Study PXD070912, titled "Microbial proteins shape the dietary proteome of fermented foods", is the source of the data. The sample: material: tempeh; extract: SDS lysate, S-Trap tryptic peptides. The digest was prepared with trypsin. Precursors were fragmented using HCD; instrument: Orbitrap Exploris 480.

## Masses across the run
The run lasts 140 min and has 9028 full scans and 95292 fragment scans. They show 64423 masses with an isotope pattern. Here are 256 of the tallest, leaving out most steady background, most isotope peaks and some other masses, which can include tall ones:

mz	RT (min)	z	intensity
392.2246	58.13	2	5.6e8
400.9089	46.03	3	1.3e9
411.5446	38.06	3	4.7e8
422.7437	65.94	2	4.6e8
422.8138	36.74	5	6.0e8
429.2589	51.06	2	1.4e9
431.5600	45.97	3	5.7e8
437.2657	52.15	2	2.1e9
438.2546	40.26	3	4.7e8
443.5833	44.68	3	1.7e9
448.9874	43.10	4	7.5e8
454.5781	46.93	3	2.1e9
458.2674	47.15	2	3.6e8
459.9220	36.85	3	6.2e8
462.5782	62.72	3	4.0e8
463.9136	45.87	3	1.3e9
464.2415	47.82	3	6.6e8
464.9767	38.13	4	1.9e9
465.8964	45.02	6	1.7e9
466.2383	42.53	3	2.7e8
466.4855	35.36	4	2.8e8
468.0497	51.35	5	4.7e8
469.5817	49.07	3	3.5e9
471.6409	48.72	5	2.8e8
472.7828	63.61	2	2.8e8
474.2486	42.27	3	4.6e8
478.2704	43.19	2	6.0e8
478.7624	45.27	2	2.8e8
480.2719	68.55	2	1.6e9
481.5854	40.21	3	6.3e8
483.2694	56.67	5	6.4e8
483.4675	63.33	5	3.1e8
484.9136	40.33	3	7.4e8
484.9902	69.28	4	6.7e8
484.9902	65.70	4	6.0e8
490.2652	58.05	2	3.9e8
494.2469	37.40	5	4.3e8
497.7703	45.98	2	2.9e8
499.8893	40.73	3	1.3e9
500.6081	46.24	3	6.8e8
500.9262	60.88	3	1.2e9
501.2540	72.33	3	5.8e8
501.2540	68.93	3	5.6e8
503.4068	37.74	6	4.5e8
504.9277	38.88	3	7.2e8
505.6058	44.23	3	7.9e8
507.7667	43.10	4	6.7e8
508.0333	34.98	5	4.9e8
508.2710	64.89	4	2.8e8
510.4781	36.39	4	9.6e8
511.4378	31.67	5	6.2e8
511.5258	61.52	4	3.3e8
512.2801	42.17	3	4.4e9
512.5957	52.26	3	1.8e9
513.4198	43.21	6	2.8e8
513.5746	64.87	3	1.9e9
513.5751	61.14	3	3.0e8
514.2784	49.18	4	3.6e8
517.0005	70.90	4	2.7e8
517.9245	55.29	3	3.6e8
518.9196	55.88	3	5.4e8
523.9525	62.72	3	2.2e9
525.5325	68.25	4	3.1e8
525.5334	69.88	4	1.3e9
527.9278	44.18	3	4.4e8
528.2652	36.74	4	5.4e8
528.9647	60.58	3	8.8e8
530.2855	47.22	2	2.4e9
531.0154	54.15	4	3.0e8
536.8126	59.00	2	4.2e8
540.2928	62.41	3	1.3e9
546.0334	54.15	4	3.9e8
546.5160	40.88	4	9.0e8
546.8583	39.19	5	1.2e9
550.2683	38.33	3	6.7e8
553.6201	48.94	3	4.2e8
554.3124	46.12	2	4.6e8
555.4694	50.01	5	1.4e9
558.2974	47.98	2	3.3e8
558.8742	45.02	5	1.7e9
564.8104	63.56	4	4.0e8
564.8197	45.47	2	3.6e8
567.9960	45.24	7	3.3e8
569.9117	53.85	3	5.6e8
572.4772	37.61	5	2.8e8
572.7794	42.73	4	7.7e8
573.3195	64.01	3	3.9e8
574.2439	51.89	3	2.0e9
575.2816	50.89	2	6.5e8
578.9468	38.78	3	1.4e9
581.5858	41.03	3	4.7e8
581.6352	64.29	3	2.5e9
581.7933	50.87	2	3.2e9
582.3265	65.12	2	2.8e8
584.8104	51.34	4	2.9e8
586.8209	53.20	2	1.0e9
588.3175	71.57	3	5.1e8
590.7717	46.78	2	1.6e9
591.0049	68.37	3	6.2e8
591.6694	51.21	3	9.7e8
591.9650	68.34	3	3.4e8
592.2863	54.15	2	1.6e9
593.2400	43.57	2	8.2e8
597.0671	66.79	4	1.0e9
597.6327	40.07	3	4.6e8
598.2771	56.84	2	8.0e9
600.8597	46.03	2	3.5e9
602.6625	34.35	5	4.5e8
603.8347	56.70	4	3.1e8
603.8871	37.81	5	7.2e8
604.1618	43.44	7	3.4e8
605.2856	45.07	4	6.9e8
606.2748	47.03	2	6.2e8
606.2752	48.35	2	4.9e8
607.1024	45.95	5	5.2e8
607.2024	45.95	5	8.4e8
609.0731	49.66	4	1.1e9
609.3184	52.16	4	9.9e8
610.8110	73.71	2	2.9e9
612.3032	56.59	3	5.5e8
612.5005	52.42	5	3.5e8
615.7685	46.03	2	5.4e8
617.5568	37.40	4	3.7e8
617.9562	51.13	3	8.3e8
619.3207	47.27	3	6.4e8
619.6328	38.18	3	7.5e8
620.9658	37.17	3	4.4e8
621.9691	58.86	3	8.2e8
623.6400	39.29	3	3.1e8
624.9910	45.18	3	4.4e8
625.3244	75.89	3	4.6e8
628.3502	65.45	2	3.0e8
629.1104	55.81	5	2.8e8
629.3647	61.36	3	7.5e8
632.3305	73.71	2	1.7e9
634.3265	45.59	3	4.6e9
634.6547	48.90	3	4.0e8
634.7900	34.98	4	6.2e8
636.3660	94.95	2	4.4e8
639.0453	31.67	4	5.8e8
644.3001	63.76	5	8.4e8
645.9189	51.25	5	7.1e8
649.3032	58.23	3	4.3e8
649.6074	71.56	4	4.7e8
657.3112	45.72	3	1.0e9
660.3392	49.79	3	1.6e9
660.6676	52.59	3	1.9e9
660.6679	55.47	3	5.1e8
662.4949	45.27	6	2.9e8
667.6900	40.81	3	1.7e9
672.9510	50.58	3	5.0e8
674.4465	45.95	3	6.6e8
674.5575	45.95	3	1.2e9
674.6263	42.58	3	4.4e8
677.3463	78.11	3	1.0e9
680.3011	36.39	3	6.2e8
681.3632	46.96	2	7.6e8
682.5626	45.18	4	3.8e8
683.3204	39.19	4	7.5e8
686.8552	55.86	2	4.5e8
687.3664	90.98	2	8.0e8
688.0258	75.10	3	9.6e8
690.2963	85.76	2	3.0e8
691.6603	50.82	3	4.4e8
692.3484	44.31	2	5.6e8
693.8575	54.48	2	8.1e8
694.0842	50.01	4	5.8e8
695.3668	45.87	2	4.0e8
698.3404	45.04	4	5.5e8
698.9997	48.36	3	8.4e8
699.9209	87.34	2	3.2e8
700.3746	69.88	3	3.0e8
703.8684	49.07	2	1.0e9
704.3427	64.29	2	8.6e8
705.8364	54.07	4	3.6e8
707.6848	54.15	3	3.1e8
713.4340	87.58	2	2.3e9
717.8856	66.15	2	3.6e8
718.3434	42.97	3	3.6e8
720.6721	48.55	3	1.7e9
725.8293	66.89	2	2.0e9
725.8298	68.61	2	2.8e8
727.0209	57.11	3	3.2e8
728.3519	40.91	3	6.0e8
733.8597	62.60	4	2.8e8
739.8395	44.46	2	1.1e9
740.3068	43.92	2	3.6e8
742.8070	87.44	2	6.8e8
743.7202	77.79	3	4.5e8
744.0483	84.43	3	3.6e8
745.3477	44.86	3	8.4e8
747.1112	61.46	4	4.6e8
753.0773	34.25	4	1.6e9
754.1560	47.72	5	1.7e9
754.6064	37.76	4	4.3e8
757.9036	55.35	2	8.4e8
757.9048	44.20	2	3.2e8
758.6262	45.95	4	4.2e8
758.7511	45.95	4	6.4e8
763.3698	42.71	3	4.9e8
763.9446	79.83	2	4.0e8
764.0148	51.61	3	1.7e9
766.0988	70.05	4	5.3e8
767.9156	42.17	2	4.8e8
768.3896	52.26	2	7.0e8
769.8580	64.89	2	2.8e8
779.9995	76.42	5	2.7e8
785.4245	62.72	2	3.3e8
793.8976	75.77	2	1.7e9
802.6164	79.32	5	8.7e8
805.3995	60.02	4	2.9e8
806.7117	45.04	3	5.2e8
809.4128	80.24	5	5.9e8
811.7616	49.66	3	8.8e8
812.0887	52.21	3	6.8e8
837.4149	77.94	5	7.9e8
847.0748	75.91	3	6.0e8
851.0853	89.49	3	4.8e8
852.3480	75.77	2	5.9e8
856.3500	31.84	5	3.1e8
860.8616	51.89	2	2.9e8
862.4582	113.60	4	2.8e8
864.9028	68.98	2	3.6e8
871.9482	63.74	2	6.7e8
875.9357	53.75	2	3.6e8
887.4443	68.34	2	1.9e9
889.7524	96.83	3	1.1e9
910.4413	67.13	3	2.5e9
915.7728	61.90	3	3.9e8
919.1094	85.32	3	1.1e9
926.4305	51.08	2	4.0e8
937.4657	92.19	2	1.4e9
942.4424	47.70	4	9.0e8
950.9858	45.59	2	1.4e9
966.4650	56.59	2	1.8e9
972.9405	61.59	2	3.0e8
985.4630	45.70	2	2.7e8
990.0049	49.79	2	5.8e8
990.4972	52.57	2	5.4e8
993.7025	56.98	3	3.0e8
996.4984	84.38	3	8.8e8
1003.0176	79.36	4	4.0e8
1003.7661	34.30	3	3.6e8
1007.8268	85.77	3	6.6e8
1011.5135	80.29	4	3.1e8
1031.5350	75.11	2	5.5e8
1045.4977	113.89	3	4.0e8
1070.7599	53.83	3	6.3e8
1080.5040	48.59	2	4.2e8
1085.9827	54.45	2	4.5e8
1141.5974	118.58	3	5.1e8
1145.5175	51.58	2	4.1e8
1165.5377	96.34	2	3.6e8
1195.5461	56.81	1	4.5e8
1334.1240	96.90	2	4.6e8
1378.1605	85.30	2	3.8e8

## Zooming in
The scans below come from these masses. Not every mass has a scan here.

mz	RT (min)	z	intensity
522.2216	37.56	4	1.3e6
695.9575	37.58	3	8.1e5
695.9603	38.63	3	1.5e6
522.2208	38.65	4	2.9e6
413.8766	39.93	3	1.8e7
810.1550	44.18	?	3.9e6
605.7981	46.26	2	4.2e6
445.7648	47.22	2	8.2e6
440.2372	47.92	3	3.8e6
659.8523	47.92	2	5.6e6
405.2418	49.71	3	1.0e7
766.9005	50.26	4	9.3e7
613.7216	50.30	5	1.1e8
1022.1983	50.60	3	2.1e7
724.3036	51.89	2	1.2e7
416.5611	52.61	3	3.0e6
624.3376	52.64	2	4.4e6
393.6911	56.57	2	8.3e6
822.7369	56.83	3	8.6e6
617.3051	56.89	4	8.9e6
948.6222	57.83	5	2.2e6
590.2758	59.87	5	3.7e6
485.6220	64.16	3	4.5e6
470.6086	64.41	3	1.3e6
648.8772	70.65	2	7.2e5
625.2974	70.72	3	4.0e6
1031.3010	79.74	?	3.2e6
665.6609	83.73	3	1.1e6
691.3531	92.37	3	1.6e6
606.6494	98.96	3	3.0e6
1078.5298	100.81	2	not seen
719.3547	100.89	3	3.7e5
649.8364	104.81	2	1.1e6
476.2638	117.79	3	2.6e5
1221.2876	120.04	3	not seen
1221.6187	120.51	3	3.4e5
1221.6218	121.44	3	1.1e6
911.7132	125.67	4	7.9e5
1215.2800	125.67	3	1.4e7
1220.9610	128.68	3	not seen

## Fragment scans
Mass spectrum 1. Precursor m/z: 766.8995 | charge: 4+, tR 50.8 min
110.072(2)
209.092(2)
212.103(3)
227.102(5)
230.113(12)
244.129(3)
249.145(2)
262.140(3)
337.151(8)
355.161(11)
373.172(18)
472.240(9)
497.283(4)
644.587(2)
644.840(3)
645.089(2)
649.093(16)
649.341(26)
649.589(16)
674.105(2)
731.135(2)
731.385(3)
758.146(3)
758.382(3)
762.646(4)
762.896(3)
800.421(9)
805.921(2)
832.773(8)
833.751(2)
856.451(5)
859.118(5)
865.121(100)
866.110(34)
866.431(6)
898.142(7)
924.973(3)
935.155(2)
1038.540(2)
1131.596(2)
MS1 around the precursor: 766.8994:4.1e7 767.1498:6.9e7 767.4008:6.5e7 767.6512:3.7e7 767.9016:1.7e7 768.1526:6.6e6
Matched peaks:
110.072	imm H
212.103	internal-TQ-H2O
227.102	b2-H2O
230.113	internal-TQ
249.145	y5(2+)
355.161	b3-H2O
373.172	b3
472.240	b4
497.283	y5
731.135	y27(4+)
731.385	y27(4+) iso1
762.646	p-NH3(4+)
762.896	p-NH3(4+) iso1
800.421	y22(3+)
805.921	y15(2+)
832.773	y23(3+)
856.451	y16(2+)
865.121	y24(3+)
898.142	y25(3+)
924.973	y17(2+)
1038.540	y19(2+)
1131.596	y21(2+)
Peptide matches:
1) (+42.01)-TTQVPPHSVQVHTTTHRYEAGVVPPGAR - very likely, 90%

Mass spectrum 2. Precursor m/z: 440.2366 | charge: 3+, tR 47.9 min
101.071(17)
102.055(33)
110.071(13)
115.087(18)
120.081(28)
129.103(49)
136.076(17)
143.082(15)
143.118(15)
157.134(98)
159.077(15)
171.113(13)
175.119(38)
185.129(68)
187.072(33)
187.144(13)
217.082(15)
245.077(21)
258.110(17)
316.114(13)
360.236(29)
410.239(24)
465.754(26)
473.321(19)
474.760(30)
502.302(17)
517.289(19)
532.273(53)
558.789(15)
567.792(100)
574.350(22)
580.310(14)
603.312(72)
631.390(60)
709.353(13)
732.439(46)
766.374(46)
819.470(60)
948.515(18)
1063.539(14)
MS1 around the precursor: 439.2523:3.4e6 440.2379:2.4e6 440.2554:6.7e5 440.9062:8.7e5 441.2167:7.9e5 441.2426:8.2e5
Matched peaks:
102.055	imm E
115.087	internal-AA-CO
143.082	internal-AA
143.118	internal-IG-CO
157.134	a2
159.077	internal-TG
171.113	internal-IG
175.119	y1
185.129	b2
187.072	internal-AD
217.082	internal-ES
245.077	internal-DE
258.110	internal-AAD
316.114	internal-ADE
360.236	y3
410.239	y8(2+)
465.754	y9-H2O(2+)
473.321	y4
474.760	y9(2+)
532.273	y10(2+)
558.789	y11-H2O(2+)
567.792	y11(2+)
603.312	y12(2+)
631.390	y6
732.439	y7
819.470	y8
948.515	y9
1063.539	y10
Peptide matches:
1) LAADESTGTIGKR - near certain, 99%

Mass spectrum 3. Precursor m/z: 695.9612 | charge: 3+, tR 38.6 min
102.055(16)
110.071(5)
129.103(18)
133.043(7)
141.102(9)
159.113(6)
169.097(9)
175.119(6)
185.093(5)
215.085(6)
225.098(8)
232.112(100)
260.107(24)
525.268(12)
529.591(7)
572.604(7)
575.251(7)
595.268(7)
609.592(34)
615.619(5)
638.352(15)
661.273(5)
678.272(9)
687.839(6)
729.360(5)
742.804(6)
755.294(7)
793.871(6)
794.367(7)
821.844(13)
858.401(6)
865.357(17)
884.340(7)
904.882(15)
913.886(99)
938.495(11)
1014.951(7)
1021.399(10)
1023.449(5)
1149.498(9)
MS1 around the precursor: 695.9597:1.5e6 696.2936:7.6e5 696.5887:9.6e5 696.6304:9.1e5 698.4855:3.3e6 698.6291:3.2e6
Matched peaks:
110.071	imm H
133.043	a1
175.119	y1
185.093	internal-PS
232.112	a2
260.107	b2
575.251	y8(2+)
595.268	y4
609.592	y15(3+)
661.273	y10(2+)
742.804	y11(2+)
755.294	y5
821.844	y13(2+)
865.357	y14(2+)
884.340	y6
904.882	y15-H2O(2+)
913.886	y15(2+)
1021.399	y7
1149.498	y8
Peptide matches:
1) C(+57.02)VPSGTYGN(+0.98)KHQ(+0.98)C(+57.02)PC(+57.02)YR - near certain, 98%

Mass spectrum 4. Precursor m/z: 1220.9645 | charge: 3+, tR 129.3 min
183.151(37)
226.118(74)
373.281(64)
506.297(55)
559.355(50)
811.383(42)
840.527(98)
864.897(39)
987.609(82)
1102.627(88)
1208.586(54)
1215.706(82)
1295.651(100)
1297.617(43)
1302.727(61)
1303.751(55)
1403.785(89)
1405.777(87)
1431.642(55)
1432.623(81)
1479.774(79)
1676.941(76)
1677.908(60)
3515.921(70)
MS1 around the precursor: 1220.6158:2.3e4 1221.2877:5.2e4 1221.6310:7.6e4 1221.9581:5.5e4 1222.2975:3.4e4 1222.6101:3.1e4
Matched peaks:
226.118	internal-PQ
373.281	y3
559.355	y4
811.383	b8-H2O
840.527	y7
987.609	y8
1102.627	y9
1215.706	y10
1302.727	y11
1403.785	y12
1431.642	b13
1676.941	y15
Peptide matches:
1) QNIGQNSSPDIYNPQAGSITTATSLDFPALWLLK - very likely, 90%

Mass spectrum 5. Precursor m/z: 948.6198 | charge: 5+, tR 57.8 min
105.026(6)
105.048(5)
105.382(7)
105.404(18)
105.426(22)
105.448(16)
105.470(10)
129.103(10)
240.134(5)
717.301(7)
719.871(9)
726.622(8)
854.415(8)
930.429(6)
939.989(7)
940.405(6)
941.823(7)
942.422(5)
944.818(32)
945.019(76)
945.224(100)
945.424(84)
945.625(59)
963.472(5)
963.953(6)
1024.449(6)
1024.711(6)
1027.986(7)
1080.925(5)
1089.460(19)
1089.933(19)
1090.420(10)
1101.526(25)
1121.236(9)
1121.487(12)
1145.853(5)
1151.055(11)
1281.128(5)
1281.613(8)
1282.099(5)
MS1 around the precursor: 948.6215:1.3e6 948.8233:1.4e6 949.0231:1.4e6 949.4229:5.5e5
Matched peaks:
240.134	b2-H2O
717.301	b11(2+)
719.871	y13(2+)
854.415	y22(3+)
945.019	p-H2O(5+)
945.224	p-NH3(5+)
945.424	p-NH3(5+) iso1
945.625	p-NH3(5+) iso2
963.472	y17(2+)
1027.986	y18(2+)
1080.925	b17-H2O(2+)
1089.933	b17(2+)
1101.526	y19(2+)
1145.853	y29(3+)
1151.055	y20(2+)
1281.128	y22(2+)
Peptide matches:
1) EKEEEHQEQHEEEEDENPYVFEEDKDFSTRVETEGGSIR - toss-up, 60%

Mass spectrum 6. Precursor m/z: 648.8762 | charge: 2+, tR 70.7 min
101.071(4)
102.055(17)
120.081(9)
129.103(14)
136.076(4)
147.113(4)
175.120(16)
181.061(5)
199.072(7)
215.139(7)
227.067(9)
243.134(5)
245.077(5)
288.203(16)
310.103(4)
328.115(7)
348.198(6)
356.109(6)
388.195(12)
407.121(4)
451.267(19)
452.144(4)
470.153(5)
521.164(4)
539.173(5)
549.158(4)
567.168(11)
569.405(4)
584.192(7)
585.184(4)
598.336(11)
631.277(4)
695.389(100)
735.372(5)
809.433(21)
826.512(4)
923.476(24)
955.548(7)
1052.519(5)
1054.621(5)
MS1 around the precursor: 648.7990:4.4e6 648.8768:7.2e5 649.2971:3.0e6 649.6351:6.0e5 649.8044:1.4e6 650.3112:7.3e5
Matched peaks:
101.071	imm Q
102.055	a1
129.103	y1-H2O
147.113	y1
215.139	a2
243.134	b2
569.405	y5
826.512	y7
955.548	y8
1054.621	y9
Peptide matches:
1) ELVEEQPLVLK - very likely, 85%

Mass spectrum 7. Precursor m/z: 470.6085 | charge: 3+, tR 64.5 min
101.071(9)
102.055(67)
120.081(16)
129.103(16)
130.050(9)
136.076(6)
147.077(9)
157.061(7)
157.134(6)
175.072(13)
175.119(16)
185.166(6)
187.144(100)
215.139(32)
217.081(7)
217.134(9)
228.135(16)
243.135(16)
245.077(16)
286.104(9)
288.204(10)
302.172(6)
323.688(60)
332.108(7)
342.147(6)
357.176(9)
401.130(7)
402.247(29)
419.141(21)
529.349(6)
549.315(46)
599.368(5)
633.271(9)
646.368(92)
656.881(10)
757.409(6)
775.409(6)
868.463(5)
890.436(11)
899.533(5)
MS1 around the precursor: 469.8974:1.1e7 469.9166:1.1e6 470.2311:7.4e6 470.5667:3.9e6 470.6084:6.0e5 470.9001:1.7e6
Matched peaks: nothing assigned
Peptide matches: no confident match
A peptide near this m/z would explain some peaks: TISSEDEPFNLR (3+, m/z 469.90): y1 175.119, b2 215.139, y2 288.204, b3 302.172, y3 402.247, y4 549.315, b6 633.271, y5 646.368, y6 775.409, y7 890.436

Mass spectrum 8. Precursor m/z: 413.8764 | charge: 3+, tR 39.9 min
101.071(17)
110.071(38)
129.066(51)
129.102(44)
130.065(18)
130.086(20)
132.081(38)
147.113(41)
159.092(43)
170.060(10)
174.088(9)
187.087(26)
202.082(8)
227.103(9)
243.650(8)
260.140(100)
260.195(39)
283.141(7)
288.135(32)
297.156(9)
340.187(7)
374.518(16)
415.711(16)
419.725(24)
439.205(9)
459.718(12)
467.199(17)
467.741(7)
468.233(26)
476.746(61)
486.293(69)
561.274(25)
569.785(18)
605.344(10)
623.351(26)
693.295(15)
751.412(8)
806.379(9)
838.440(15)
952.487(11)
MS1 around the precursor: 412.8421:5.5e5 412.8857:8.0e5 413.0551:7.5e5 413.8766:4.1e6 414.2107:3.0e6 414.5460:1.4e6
Matched peaks:
101.071	imm Q
110.071	imm H
129.102	y1-H2O
130.086	y1-NH3
147.113	y1
159.092	imm W
174.088	internal-NS-CO
202.082	internal-NS
227.103	internal-PE
243.650	y4(2+)
260.140	a2
260.195	y2
288.135	b2
340.187	internal-PEL
419.725	y7(2+)
467.199	internal-NSQH
467.741	y8-H2O(2+)
468.233	y8-NH3(2+)
476.746	y8(2+)
486.293	y4
561.274	y9-NH3(2+)
569.785	y9(2+)
605.344	y5-H2O
623.351	y5
751.412	y6
838.440	y7
952.487	y8
Peptide matches:
1) TWNSQHPELK - near certain, 99%

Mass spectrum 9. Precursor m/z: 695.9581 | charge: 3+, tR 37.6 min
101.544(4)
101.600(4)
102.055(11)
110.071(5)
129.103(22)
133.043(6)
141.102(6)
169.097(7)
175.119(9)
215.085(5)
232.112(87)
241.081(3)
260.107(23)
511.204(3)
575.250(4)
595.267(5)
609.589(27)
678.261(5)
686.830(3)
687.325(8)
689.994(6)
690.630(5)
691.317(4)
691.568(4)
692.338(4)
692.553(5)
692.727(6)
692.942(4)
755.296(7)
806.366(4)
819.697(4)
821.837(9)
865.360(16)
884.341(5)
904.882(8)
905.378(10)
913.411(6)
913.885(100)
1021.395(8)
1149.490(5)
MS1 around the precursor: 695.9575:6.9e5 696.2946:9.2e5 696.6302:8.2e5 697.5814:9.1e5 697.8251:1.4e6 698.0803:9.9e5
Same precursor as scan 3. Shared peaks include scan 3's y6, y7, y8, y8(2+), y13(2+), y14(2+), y15(2+) and y15(3+).
Matched peaks:
110.071	imm H
133.043	a1
175.119	y1
232.112	a2
260.107	b2
511.204	y7(2+)
575.250	y8(2+)
595.267	y4
609.589	y15(3+)
755.296	y5
821.837	y13(2+)
865.360	y14(2+)
884.341	y6
904.882	y15-H2O(2+)
905.378	y15-NH3(2+)
913.885	y15(2+)
1021.395	y7
1149.490	y8
Peptide matches:
1) C(+57.02)VPSGTYGN(+0.98)KHQ(+0.98)C(+57.02)PC(+57.02)YR - very likely, 90%

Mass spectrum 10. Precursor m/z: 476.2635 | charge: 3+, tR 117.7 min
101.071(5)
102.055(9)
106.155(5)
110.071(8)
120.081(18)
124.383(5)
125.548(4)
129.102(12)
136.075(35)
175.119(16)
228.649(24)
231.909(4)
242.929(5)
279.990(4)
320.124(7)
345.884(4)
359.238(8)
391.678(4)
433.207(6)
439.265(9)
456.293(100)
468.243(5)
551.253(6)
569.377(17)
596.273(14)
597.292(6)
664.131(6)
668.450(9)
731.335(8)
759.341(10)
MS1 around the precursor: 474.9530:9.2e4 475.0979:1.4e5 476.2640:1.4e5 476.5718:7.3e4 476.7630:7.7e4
Matched peaks:
120.081	imm F
136.075	imm Y
175.119	y1
228.649	y4(2+)
320.124	b3
359.238	y3
433.207	b4
439.265	y4-NH3
456.293	y4
569.377	y5
596.273	b5
668.450	y6
759.341	b6
Peptide matches:
1) N(+0.98)GFIYYVLPAIR - near certain, 98%

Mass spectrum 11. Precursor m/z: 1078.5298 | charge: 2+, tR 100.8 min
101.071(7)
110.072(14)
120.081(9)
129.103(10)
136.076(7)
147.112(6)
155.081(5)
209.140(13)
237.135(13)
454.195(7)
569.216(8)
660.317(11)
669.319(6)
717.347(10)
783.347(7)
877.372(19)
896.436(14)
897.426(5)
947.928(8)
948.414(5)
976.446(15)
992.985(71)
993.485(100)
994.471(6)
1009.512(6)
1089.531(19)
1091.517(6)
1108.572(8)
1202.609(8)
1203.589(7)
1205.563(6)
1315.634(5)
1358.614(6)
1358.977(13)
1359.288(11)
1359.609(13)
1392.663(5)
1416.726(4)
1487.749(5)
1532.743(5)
Matched peaks:
129.103	y1-H2O
147.112	y1
454.195	internal-PGPSD
660.317	y6
717.347	y7
877.372	y8
976.446	y9
992.985	y19(2+)
993.485	y19(2+) iso1
1089.531	y10
1202.609	y11
1416.726	y13
Peptide matches:
1) GLPGPSDDTLILVC(+57.02)GPPGMMK at M+1 - very likely, 90%

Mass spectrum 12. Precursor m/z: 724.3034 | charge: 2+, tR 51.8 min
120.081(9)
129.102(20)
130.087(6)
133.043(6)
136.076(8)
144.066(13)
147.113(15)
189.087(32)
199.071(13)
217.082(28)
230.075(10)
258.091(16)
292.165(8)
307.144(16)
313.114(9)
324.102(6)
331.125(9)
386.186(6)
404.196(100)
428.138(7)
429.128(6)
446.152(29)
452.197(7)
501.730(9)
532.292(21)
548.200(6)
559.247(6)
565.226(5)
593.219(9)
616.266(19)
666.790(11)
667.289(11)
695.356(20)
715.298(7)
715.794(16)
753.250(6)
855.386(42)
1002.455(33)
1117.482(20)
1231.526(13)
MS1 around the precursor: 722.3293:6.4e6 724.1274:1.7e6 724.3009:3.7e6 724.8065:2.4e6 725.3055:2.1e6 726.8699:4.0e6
Matched peaks:
120.081	imm F
129.102	y1-H2O
130.087	y1-NH3
133.043	imm C(cam)
136.076	imm Y
147.113	y1
189.087	a2
199.071	b2-H2O
217.082	b2
258.091	internal-PC(+57.02)
292.165	internal-YK
307.144	y2
313.114	b3-H2O
324.102	internal-C(+57.02)Y
331.125	b3
386.186	y3-H2O
404.196	y3
428.138	b4-H2O
429.128	b4-NH3
446.152	b4
452.197	internal-C(+57.02)YK
501.730	y7(2+)
532.292	y4
559.247	y8(2+)
565.226	a5
593.219	b5
616.266	y9(2+)
666.790	y10(2+)
667.289	y10(2+) iso1
695.356	y5
715.298	p-H2O(2+)
715.794	p-NH3(2+)
753.250	b6
855.386	y6
1002.455	y7
1117.482	y8
1231.526	y9
Peptide matches:
1) DTNDFC(+57.02)YKPC(+57.02)K - near certain, 99%

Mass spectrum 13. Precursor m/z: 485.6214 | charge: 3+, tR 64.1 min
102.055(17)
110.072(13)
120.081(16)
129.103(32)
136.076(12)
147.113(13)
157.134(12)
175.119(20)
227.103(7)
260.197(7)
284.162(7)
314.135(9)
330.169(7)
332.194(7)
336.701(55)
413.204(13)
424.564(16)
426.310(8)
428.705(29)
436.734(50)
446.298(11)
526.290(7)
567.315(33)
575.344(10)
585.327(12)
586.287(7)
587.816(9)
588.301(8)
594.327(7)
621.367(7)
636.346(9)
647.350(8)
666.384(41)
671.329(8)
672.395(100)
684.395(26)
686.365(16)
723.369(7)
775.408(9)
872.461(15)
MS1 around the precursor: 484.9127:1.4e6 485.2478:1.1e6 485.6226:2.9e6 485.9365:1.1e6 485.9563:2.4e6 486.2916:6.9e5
Matched peaks:
102.055	a1
129.103	y1-H2O
147.113	y1
227.103	internal-PE
260.197	y2
284.162	b5-H2O(2+)
314.135	internal-PES
330.169	a3
336.701	y6(2+)
413.204	internal-VPES
426.310	internal-VKVV
446.298	y4
526.290	internal-PESVL
567.315	b5-H2O
575.344	y5
585.327	b5
666.384	b6-H2O
672.395	y6
684.395	b6
Peptide matches:
1) EEVKVVVPESVLK - near certain, 99%

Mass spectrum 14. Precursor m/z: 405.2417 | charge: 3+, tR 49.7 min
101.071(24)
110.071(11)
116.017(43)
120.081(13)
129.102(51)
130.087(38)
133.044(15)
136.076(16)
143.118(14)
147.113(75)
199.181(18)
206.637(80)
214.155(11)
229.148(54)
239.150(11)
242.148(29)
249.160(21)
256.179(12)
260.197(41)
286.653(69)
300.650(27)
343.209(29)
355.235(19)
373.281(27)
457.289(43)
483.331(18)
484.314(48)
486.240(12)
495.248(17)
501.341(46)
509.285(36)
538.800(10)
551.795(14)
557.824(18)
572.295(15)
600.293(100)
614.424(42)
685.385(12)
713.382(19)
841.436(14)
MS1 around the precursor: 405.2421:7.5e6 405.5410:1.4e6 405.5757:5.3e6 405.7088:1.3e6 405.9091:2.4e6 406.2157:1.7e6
Matched peaks:
101.071	imm Q
120.081	b2-NH3(2+)
129.102	y1-H2O
130.087	y1-NH3
133.044	imm C(cam)
147.113	y1
214.155	internal-IQ-CO
239.150	b2-NH3
242.148	internal-IQ
256.179	b2
260.197	y2
300.650	b5(2+)
343.209	b3
355.235	internal-IQI
373.281	y3
483.331	y4-H2O
484.314	y4-NH3
501.341	y4
557.824	y9(2+)
572.295	a5
600.293	b5
614.424	y5
685.385	a6
713.382	b6
841.436	b7
Peptide matches:
1) VRSPC(+57.02)IQIIK - near certain, 99%

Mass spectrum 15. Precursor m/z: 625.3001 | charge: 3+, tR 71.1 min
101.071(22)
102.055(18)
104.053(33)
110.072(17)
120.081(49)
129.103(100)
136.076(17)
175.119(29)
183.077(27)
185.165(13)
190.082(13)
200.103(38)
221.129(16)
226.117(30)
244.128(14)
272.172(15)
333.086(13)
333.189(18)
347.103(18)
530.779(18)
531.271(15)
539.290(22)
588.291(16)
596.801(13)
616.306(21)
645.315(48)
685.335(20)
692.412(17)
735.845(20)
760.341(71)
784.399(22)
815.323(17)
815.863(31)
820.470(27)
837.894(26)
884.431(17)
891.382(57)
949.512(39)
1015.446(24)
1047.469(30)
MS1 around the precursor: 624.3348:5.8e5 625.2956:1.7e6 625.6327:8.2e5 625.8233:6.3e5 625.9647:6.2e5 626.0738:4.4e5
Matched peaks: nothing assigned
Peptide matches: unidentified

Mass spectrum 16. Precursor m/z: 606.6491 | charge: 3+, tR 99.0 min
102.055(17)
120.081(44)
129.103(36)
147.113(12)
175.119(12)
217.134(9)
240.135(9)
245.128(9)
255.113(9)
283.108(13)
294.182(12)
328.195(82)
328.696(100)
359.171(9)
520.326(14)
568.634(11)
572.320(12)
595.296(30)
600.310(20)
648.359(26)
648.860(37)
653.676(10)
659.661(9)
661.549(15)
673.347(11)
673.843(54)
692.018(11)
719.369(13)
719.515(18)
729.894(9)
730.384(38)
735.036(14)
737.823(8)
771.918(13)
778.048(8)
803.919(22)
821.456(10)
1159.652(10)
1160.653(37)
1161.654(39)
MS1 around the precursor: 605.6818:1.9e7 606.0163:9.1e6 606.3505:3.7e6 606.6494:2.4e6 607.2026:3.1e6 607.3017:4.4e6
Matched peaks:
102.055	imm E
120.081	imm F
129.103	y1-H2O
147.113	y1
294.182	y2
359.171	b3
568.634	y14(3+)
600.310	y10(2+)
673.843	y11(2+)
730.384	y12(2+)
803.919	y13(2+)
Peptide matches:
1) NPFLFGSN(+0.98)RFETLFK - likely, 80%

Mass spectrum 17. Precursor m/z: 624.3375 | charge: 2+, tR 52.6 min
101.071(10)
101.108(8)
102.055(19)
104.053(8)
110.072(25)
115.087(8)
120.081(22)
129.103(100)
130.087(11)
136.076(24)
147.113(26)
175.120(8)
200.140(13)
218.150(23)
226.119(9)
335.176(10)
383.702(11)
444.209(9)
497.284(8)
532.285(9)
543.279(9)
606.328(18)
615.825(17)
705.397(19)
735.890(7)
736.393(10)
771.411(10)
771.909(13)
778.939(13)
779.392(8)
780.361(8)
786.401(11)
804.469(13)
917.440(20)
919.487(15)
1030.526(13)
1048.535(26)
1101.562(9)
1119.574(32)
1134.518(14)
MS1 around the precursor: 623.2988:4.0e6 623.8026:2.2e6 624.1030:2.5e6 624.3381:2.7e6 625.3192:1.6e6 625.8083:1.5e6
Matched peaks:
101.108	a1
102.055	imm E
104.053	imm M
129.103	y1-H2O
130.087	y1-NH3
147.113	y1
200.140	b2
218.150	y2
444.209	b4
543.279	b5
606.328	y6
615.825	p-NH3(2+)
705.397	y7
786.401	b8
804.469	y8
917.440	b9
919.487	y9
1030.526	b10
1048.535	y10
1101.562	b11
1119.574	y11
Peptide matches:
1) KAEDVVSGMLAK - near certain, 99%

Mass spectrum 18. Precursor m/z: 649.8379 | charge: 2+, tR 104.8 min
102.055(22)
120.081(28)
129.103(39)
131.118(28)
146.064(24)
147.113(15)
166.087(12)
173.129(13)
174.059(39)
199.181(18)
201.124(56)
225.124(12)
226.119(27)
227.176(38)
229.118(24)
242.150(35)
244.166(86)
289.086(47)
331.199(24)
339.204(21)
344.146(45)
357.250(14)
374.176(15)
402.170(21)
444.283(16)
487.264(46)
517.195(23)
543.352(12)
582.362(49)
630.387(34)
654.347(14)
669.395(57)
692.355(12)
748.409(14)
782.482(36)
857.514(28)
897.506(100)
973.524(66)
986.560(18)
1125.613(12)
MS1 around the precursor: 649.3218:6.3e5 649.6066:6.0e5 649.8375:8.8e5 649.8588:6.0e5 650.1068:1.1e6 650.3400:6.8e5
Matched peaks:
129.103	y1-H2O
146.064	a1
147.113	y1
173.129	internal-LS-CO
174.059	b1
201.124	internal-LS
226.119	internal-PQ
229.118	internal-DI
244.166	y2
289.086	b2
339.204	internal-PQL
344.146	internal-DID
357.250	y3
374.176	a3
402.170	b3
517.195	b4
582.362	y5
669.395	y6
782.482	y7
897.506	y8
1125.613	y10
Peptide matches:
1) (+42.01)-MDIDLSPQLPK - near certain, 99%
Probable co-eluting peptide: LQSPDDERKQIVTVEGGLSVISPK (4+, m/z 649.61): b2 242.150, y3 331.199, y4 444.283, y5 543.352, y6 630.387, y9 857.514, y10 986.560

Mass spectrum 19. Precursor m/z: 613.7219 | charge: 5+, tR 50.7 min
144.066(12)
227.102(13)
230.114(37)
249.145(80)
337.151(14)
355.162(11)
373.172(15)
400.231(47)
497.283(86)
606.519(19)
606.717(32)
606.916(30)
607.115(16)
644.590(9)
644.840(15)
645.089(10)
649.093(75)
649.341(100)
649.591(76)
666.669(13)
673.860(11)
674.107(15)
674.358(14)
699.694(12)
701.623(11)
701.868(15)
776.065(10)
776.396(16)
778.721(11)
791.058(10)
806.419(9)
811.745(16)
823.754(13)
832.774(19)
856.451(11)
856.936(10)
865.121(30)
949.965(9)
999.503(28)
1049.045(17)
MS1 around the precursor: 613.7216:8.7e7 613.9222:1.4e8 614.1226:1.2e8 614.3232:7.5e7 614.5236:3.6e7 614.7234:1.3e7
The same neutral mass as scan 1, at another charge and at about the same time. The peaks in common include scan 1's b3, y5, y5(2+), y16(2+), y23(3+) and y24(3+).
Matched peaks:
144.066	b1
227.102	b2-H2O
249.145	y5(2+)
355.162	b3-H2O
373.172	b3
400.231	y4
497.283	y5
823.754	b22(3+)
832.774	y23(3+)
856.451	y16(2+)
865.121	y24(3+)
Peptide matches:
1) (+42.01)-TTQVPPHSVQVHTTTHRYEAGVVPPGAR - very likely, 90%

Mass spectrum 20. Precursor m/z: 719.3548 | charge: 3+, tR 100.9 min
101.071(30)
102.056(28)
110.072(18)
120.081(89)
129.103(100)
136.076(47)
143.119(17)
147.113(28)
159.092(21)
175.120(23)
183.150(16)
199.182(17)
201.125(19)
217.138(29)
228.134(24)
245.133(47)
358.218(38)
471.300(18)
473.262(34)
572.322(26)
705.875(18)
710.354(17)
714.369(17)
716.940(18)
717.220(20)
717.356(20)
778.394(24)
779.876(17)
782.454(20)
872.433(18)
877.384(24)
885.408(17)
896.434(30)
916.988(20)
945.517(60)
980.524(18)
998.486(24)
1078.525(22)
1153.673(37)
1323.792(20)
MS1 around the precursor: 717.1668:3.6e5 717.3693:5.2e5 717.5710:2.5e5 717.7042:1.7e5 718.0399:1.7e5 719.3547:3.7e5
Matched peaks:
129.103	y1-H2O
143.119	a2
147.113	y1
717.356	y7
877.384	y8
Peptide matches:
1) GLPGPSDDTLILVC(+57.02)GPPGMMK at M+1 - toss-up, 50%
2) KLFHPYLGSSDSTM(+15.99)GMGRR - long shot, 10%

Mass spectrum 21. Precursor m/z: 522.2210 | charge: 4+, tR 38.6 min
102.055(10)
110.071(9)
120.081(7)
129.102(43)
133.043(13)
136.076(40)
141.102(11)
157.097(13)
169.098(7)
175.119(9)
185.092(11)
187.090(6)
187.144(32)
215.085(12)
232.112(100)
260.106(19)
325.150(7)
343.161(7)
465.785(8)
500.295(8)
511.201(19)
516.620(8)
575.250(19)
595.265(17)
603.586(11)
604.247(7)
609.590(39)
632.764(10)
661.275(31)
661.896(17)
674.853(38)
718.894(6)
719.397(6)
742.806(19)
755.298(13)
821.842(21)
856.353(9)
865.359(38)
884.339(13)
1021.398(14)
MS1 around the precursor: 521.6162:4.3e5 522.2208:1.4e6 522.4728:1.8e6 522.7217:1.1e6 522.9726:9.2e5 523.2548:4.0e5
The same neutral mass as scan 9, in a different charge state. Shared peaks include that scan's y5, y6, y7, y7(2+), y8(2+), y13(2+), y14(2+) and y15(3+).
Matched peaks:
110.071	imm H
133.043	a1
136.076	imm Y
157.097	internal-PS-CO
175.119	y1
185.092	internal-PS
232.112	a2
260.106	b2
343.161	internal-PSGT
511.201	y7(2+)
575.250	y8(2+)
595.265	y4
609.590	y15(3+)
632.764	y9(2+)
661.275	y10(2+)
742.806	y11(2+)
755.298	y5
821.842	y13(2+)
856.353	y14-H2O(2+)
865.359	y14(2+)
884.339	y6
1021.398	y7
Peptide matches:
1) C(+57.02)VPSGTYGN(+0.98)KHQ(+0.98)C(+57.02)PC(+57.02)YR - near certain, 98%

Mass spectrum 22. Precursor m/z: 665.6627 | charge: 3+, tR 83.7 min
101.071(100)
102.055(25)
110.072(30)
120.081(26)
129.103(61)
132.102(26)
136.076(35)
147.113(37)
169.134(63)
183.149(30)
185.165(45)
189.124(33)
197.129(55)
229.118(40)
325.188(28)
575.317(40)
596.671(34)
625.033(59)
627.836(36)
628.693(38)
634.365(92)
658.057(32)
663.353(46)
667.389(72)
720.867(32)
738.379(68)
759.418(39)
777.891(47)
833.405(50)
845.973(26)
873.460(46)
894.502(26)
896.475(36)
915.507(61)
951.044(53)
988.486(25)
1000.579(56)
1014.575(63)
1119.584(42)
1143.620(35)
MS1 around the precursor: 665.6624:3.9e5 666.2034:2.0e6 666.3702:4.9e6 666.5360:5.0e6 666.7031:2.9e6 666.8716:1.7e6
Matched peaks:
101.071	imm Q
102.055	imm E
136.076	imm Y
575.317	y5
738.379	y6
Peptide matches:
1) SVQDLGADTEQIYAITDR - toss-up, 60%

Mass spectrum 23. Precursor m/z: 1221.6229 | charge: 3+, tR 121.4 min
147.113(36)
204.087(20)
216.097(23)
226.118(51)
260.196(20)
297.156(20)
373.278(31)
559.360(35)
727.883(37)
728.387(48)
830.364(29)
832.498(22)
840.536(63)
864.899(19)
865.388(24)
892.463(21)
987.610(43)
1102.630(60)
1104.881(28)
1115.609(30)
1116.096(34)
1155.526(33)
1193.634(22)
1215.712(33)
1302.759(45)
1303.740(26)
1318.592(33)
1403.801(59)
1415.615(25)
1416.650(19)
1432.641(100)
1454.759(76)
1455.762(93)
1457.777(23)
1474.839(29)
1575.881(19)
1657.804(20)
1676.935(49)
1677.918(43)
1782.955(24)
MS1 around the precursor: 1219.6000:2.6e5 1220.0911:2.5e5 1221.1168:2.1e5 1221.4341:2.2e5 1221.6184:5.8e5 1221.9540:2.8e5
Matched peaks:
147.113	y1
216.097	a2
226.118	internal-PQ
260.196	y2
297.156	internal-PQA
373.278	y3
559.360	y4
830.364	b8
840.536	y7
987.610	y8
1102.630	y9
1115.609	y21(2+)
1155.526	b11
1215.712	y10
1302.759	y11
1318.592	b12
1403.801	y12
1415.615	b13-NH3
1432.641	b13
1474.839	y13
1575.881	y14
1676.935	y15
Peptide matches:
1) Q(+0.98)NIGQNSSPDIYNPQAGSITTATSLDFPALWLLK at M+1 - likely, 75%

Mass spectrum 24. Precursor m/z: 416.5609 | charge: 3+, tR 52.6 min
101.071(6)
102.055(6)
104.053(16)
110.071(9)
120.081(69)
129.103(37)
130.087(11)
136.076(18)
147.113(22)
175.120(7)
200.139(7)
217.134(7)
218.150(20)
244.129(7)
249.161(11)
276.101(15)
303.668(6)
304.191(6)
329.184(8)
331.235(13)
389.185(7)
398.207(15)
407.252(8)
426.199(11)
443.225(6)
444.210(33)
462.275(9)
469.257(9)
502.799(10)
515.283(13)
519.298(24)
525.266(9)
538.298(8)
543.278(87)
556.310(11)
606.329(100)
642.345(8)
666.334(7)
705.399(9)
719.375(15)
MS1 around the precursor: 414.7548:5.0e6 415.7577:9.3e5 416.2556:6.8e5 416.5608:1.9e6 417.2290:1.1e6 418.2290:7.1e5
Same neutral mass as scan 17, in a different charge state and at about the same time. The peaks in common include scan 17's b2, b4, b5, y1, y2, y6 and y7.
Matched peaks:
102.055	imm E
104.053	imm M
129.103	y1-H2O
130.087	y1-NH3
147.113	y1
200.139	b2
218.150	y2
244.129	internal-VSG
276.101	internal-SGM
303.668	y6(2+)
329.184	b3
331.235	y3
389.185	internal-SGML
426.199	b4-H2O
444.210	b4
462.275	y4
515.283	a5
519.298	y5
525.266	b5-H2O
543.278	b5
606.329	y6
642.345	b6
705.399	y7
Peptide matches:
1) KAEDVVSGMLAK - near certain, 99%

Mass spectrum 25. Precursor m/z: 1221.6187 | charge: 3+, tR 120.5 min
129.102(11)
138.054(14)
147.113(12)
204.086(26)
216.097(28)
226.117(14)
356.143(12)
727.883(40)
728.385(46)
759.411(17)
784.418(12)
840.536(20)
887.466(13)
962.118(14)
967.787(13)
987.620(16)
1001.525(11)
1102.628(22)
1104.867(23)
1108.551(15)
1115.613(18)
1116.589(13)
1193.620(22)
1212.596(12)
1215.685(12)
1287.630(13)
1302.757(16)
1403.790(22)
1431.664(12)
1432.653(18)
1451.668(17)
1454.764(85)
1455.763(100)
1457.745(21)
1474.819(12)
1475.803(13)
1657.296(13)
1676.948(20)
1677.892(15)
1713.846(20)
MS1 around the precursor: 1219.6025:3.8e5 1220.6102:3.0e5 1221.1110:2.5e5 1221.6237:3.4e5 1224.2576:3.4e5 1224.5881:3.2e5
Matched peaks:
129.102	y1-H2O
147.113	y1
216.097	internal-AGS
840.536	y7
987.620	y8
1102.628	y9
1115.613	y21(2+)
1302.757	y11
1403.790	y12
1432.653	b13
1474.819	y13
1676.948	y15
Peptide matches:
1) QNIGQNSSPDIYN(+0.98)PQAGSITTATSLDFPALWLLK at M+1 - toss-up, 50%
2) QNIGQ(+0.98)NSSPDIYNPQAGSITTATSLDFPALWLLK at M+1 - long shot, 10%
3) QN(+0.98)IGQN(+0.98)SSPDIYNPQAGSITTATSLDFPALWLLK - long shot, 5%
4) QNIGQN(+0.98)SSPDIYN(+0.98)PQAGSITTATSLDFPALWLLK - long shot, 5%

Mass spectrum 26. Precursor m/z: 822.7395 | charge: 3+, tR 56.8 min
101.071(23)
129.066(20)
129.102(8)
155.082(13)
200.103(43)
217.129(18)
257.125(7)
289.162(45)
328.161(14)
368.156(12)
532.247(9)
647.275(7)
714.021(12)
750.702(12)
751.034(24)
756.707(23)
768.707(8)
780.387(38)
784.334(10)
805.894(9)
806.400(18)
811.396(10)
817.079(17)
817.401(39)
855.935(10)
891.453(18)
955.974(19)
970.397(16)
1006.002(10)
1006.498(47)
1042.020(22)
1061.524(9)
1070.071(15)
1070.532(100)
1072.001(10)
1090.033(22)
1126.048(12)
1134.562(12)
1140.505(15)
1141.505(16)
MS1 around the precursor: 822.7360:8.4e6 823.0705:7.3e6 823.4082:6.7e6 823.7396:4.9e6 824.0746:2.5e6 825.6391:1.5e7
Matched peaks:
101.071	a2
129.066	b2
200.103	b3
257.125	internal-AQG
289.162	y2
328.161	b4
368.156	b5-NH3
532.247	y4
647.275	y5
784.334	y6
805.894	y14(2+)
970.397	y8
1006.002	y18(2+)
1140.505	y10
1141.505	y10 iso1
Peptide matches:
1) GAAQGATEAVKQTLGLGEHDQDNR - very likely, 90%

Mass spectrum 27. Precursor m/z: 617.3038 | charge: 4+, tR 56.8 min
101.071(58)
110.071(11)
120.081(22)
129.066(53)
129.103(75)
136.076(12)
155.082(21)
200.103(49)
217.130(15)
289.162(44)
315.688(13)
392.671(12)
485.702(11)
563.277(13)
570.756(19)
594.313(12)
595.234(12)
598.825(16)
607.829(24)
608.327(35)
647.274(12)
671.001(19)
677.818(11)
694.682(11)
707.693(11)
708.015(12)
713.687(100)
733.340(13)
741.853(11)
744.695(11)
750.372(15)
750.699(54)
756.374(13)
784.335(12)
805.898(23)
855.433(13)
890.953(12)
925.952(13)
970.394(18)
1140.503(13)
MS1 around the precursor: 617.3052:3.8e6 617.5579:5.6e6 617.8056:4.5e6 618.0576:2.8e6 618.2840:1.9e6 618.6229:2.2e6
The same neutral mass as scan 26, in a different charge state and at about the same time. Recurring here: that scan's b2, b3, y2, y5, y6, y8, y10 and y14(2+).
Matched peaks:
101.071	a2
110.071	imm H
129.066	b2
200.103	b3
289.162	y2
392.671	y6(2+)
485.702	y8(2+)
570.756	y10(2+)
647.274	y5
671.001	y18(3+)
677.818	y12(2+)
694.682	y19(3+)
713.687	y20(3+)
733.340	y13-NH3(2+)
741.853	y13(2+)
756.374	y21(3+)
784.335	y6
805.898	y14(2+)
855.433	y15(2+)
890.953	y16(2+)
970.394	y8
1140.503	y10
Peptide matches:
1) GAAQGATEAVKQTLGLGEHDQDNR - near certain, 99%

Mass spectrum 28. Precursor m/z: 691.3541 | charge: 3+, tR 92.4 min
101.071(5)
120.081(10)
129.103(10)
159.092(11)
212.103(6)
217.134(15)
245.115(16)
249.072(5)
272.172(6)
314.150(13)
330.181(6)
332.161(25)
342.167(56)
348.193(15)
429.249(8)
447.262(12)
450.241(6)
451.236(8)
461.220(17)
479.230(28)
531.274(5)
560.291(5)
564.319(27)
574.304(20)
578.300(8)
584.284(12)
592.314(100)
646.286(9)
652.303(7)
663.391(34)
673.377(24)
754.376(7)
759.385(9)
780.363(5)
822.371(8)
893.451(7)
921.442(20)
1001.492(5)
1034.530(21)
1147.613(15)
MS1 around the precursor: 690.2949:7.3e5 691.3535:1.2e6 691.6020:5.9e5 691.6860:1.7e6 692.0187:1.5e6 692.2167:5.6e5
Matched peaks:
101.071	imm Q
159.092	imm W
245.115	y2
342.167	y3
461.220	b9(2+)
574.304	b11(2+)
584.284	internal-PSAWAA
652.303	y6-H2O
822.371	b8
893.451	a9
921.442	b9
1034.530	b10
1147.613	b11
Peptide matches:
1) AVDAQHEAVILPSAWAAPPE - very likely, 90%

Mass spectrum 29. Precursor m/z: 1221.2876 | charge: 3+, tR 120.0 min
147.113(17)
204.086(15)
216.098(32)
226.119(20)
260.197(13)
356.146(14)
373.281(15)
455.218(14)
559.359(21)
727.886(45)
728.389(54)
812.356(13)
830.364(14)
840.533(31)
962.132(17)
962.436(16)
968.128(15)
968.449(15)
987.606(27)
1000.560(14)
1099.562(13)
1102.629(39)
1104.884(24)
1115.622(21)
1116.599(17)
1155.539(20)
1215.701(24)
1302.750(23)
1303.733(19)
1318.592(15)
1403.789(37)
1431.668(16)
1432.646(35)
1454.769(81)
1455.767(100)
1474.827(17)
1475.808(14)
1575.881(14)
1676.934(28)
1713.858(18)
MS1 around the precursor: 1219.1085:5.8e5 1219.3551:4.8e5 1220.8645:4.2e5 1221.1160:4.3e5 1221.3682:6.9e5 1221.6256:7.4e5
Matched peaks:
147.113	y1
216.098	internal-AGS
226.119	internal-PQ
260.197	y2
373.281	y3
559.359	y4
812.356	b8-H2O
830.364	b8
840.533	y7
987.606	y8
1102.629	y9
1115.622	y21(2+)
1155.539	b11
1215.701	y10
1302.750	y11
1318.592	b12
1403.789	y12
1432.646	b13
1474.827	y13
1575.881	y14
1676.934	y15
Peptide matches:
1) QNIGQN(+0.98)SSPDIYNPQAGSITTATSLDFPALWLLK - long shot, 35%
2) QN(+0.98)IGQNSSPDIYNPQAGSITTATSLDFPALWLLK - long shot, 35%
3) Q(+0.98)NIGQNSSPDIYNPQAGSITTATSLDFPALWLLK - long shot, 20%
4) QNIGQ(+0.98)NSSPDIYNPQAGSITTATSLDFPALWLLK - long shot, 10%

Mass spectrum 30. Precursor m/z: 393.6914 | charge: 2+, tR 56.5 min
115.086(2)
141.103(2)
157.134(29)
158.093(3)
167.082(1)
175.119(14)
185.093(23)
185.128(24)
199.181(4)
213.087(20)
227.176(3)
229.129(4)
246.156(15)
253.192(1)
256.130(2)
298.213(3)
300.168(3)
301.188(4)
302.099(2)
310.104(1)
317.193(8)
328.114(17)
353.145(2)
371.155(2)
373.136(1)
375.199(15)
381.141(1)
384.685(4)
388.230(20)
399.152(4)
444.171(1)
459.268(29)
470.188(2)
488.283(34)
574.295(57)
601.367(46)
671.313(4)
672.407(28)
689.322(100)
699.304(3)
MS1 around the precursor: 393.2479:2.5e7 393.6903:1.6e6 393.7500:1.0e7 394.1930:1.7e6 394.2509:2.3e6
Matched peaks:
158.093	y1-NH3
175.119	y1
185.093	a2
213.087	b2
229.129	y2-NH3
246.156	y2
300.168	y3-NH3
302.099	internal-DDA
310.104	b3-H2O
317.193	y3
328.114	b3
371.155	a4
373.136	internal-DDAA
381.141	b4-H2O
384.685	p-H2O(2+)
388.230	y4
399.152	b4
459.268	y5
470.188	b5
574.295	y6
671.313	y7-H2O
689.322	y7
Peptide matches:
1) PDDAAAAR - near certain, 99%

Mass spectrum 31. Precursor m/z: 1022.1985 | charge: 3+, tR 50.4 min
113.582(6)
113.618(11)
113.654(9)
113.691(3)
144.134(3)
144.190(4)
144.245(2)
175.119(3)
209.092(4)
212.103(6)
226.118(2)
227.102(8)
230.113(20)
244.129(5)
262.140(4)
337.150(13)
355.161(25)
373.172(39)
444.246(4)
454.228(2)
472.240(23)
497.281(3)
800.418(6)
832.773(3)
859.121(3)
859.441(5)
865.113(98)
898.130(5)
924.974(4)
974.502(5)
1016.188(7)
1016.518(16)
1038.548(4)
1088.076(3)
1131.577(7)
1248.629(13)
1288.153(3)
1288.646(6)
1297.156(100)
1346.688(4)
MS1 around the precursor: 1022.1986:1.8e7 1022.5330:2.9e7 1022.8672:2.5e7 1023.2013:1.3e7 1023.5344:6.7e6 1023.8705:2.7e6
Same neutral mass as scan 1, in a different charge state and at about the same time. Shared peaks include that scan's b3, b4, y5, y17(2+), y19(2+) and y21(2+).
Matched peaks:
175.119	y1
212.103	internal-TQ-H2O
226.118	internal-PGA
227.102	b2-H2O
230.113	internal-TQ
355.161	b3-H2O
373.172	b3
444.246	a4
454.228	b4-H2O
472.240	b4
497.281	y5
924.974	y17(2+)
974.502	y18(2+)
1016.188	p-H2O(3+)
1016.518	p-NH3(3+)
1038.548	y19(2+)
1088.076	y20(2+)
1131.577	y21(2+)
1248.629	y23(2+)
1288.153	y24-H2O(2+)
1288.646	y24-NH3(2+)
1297.156	y24(2+)
1346.688	y25(2+)
Peptide matches:
1) (+42.01)-TTQVPPHSVQVHTTTHRYEAGVVPPGAR - very likely, 90%

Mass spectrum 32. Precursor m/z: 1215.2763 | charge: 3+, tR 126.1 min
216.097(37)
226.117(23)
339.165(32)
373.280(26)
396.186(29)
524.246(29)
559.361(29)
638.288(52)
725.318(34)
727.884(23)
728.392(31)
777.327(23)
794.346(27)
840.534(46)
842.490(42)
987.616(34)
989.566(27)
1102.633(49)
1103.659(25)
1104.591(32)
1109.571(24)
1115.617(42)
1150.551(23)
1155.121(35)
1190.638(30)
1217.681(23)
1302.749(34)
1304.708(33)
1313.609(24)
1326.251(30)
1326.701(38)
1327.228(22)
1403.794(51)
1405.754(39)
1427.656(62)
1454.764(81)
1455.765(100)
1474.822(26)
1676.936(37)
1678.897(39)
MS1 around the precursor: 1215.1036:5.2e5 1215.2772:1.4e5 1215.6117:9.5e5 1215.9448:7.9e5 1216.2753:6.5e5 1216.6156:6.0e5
Against scan 4, the neutral mass is about 17.06 Da lighter. Shared peaks include that scan's y3, y4, y7, y8, y9, y11, y12 and y15.
Matched peaks:
216.097	internal-AGS
339.165	b3
373.280	y3
396.186	b4
524.246	b5
559.361	y4
638.288	b6
725.318	b7
794.346	b8-H2O
840.534	y7
987.616	y8
1102.633	y9
1115.617	y21(2+)
1302.749	y11
1403.794	y12
1474.822	y13
1676.936	y15
Peptide matches:
1) (-17.03)-QNIGQNSSPDIYNPQAGSITTATSLDFPALWLLK - very likely, 90%

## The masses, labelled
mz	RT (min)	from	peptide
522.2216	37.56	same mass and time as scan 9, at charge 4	C(+57.02)VPSGTYGN(+0.98)KHQ(+0.98)C(+57.02)PC(+57.02)YR
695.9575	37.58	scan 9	C(+57.02)VPSGTYGN(+0.98)KHQ(+0.98)C(+57.02)PC(+57.02)YR
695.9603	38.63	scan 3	C(+57.02)VPSGTYGN(+0.98)KHQ(+0.98)C(+57.02)PC(+57.02)YR
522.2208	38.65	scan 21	C(+57.02)VPSGTYGN(+0.98)KHQ(+0.98)C(+57.02)PC(+57.02)YR
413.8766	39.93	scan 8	TWNSQHPELK
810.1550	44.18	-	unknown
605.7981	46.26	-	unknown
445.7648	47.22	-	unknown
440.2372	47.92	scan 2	LAADESTGTIGKR
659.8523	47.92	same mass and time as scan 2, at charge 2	LAADESTGTIGKR
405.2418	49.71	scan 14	VRSPC(+57.02)IQIIK
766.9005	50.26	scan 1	(+42.01)-TTQVPPHSVQVHTTTHRYEAGVVPPGAR
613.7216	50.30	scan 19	(+42.01)-TTQVPPHSVQVHTTTHRYEAGVVPPGAR
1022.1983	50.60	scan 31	(+42.01)-TTQVPPHSVQVHTTTHRYEAGVVPPGAR
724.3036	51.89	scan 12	DTNDFC(+57.02)YKPC(+57.02)K
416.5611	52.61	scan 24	KAEDVVSGMLAK
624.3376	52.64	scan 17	KAEDVVSGMLAK
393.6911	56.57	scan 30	PDDAAAAR
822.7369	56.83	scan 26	GAAQGATEAVKQTLGLGEHDQDNR
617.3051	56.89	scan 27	GAAQGATEAVKQTLGLGEHDQDNR
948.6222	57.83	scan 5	EKEEEHQEQHEEEEDENPYVFEEDKDFSTRVETEGGSIR (uncertain)
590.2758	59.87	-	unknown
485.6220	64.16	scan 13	EEVKVVVPESVLK
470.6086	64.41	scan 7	unknown
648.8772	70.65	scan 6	ELVEEQPLVLK
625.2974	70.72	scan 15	unknown
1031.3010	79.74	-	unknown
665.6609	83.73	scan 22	SVQDLGADTEQIYAITDR (uncertain)
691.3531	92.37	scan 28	AVDAQHEAVILPSAWAAPPE
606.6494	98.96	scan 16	NPFLFGSN(+0.98)RFETLFK (uncertain)
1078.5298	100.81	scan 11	GLPGPSDDTLILVC(+57.02)GPPGMMK at M+1
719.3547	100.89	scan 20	GLPGPSDDTLILVC(+57.02)GPPGMMK at M+1 (uncertain)
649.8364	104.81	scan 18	(+42.01)-MDIDLSPQLPK
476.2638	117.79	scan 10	N(+0.98)GFIYYVLPAIR
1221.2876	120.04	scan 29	QNIGQN(+0.98)SSPDIYNPQAGSITTATSLDFPALWLLK (site uncertain)
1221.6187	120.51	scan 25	QNIGQNSSPDIYN(+0.98)PQAGSITTATSLDFPALWLLK at M+1 (only a guess)
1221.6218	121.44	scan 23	Q(+0.98)NIGQNSSPDIYNPQAGSITTATSLDFPALWLLK at M+1 (uncertain)
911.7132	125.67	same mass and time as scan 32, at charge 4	(-17.03)-QNIGQNSSPDIYNPQAGSITTATSLDFPALWLLK
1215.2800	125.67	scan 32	(-17.03)-QNIGQNSSPDIYNPQAGSITTATSLDFPALWLLK
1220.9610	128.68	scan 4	QNIGQNSSPDIYNPQAGSITTATSLDFPALWLLK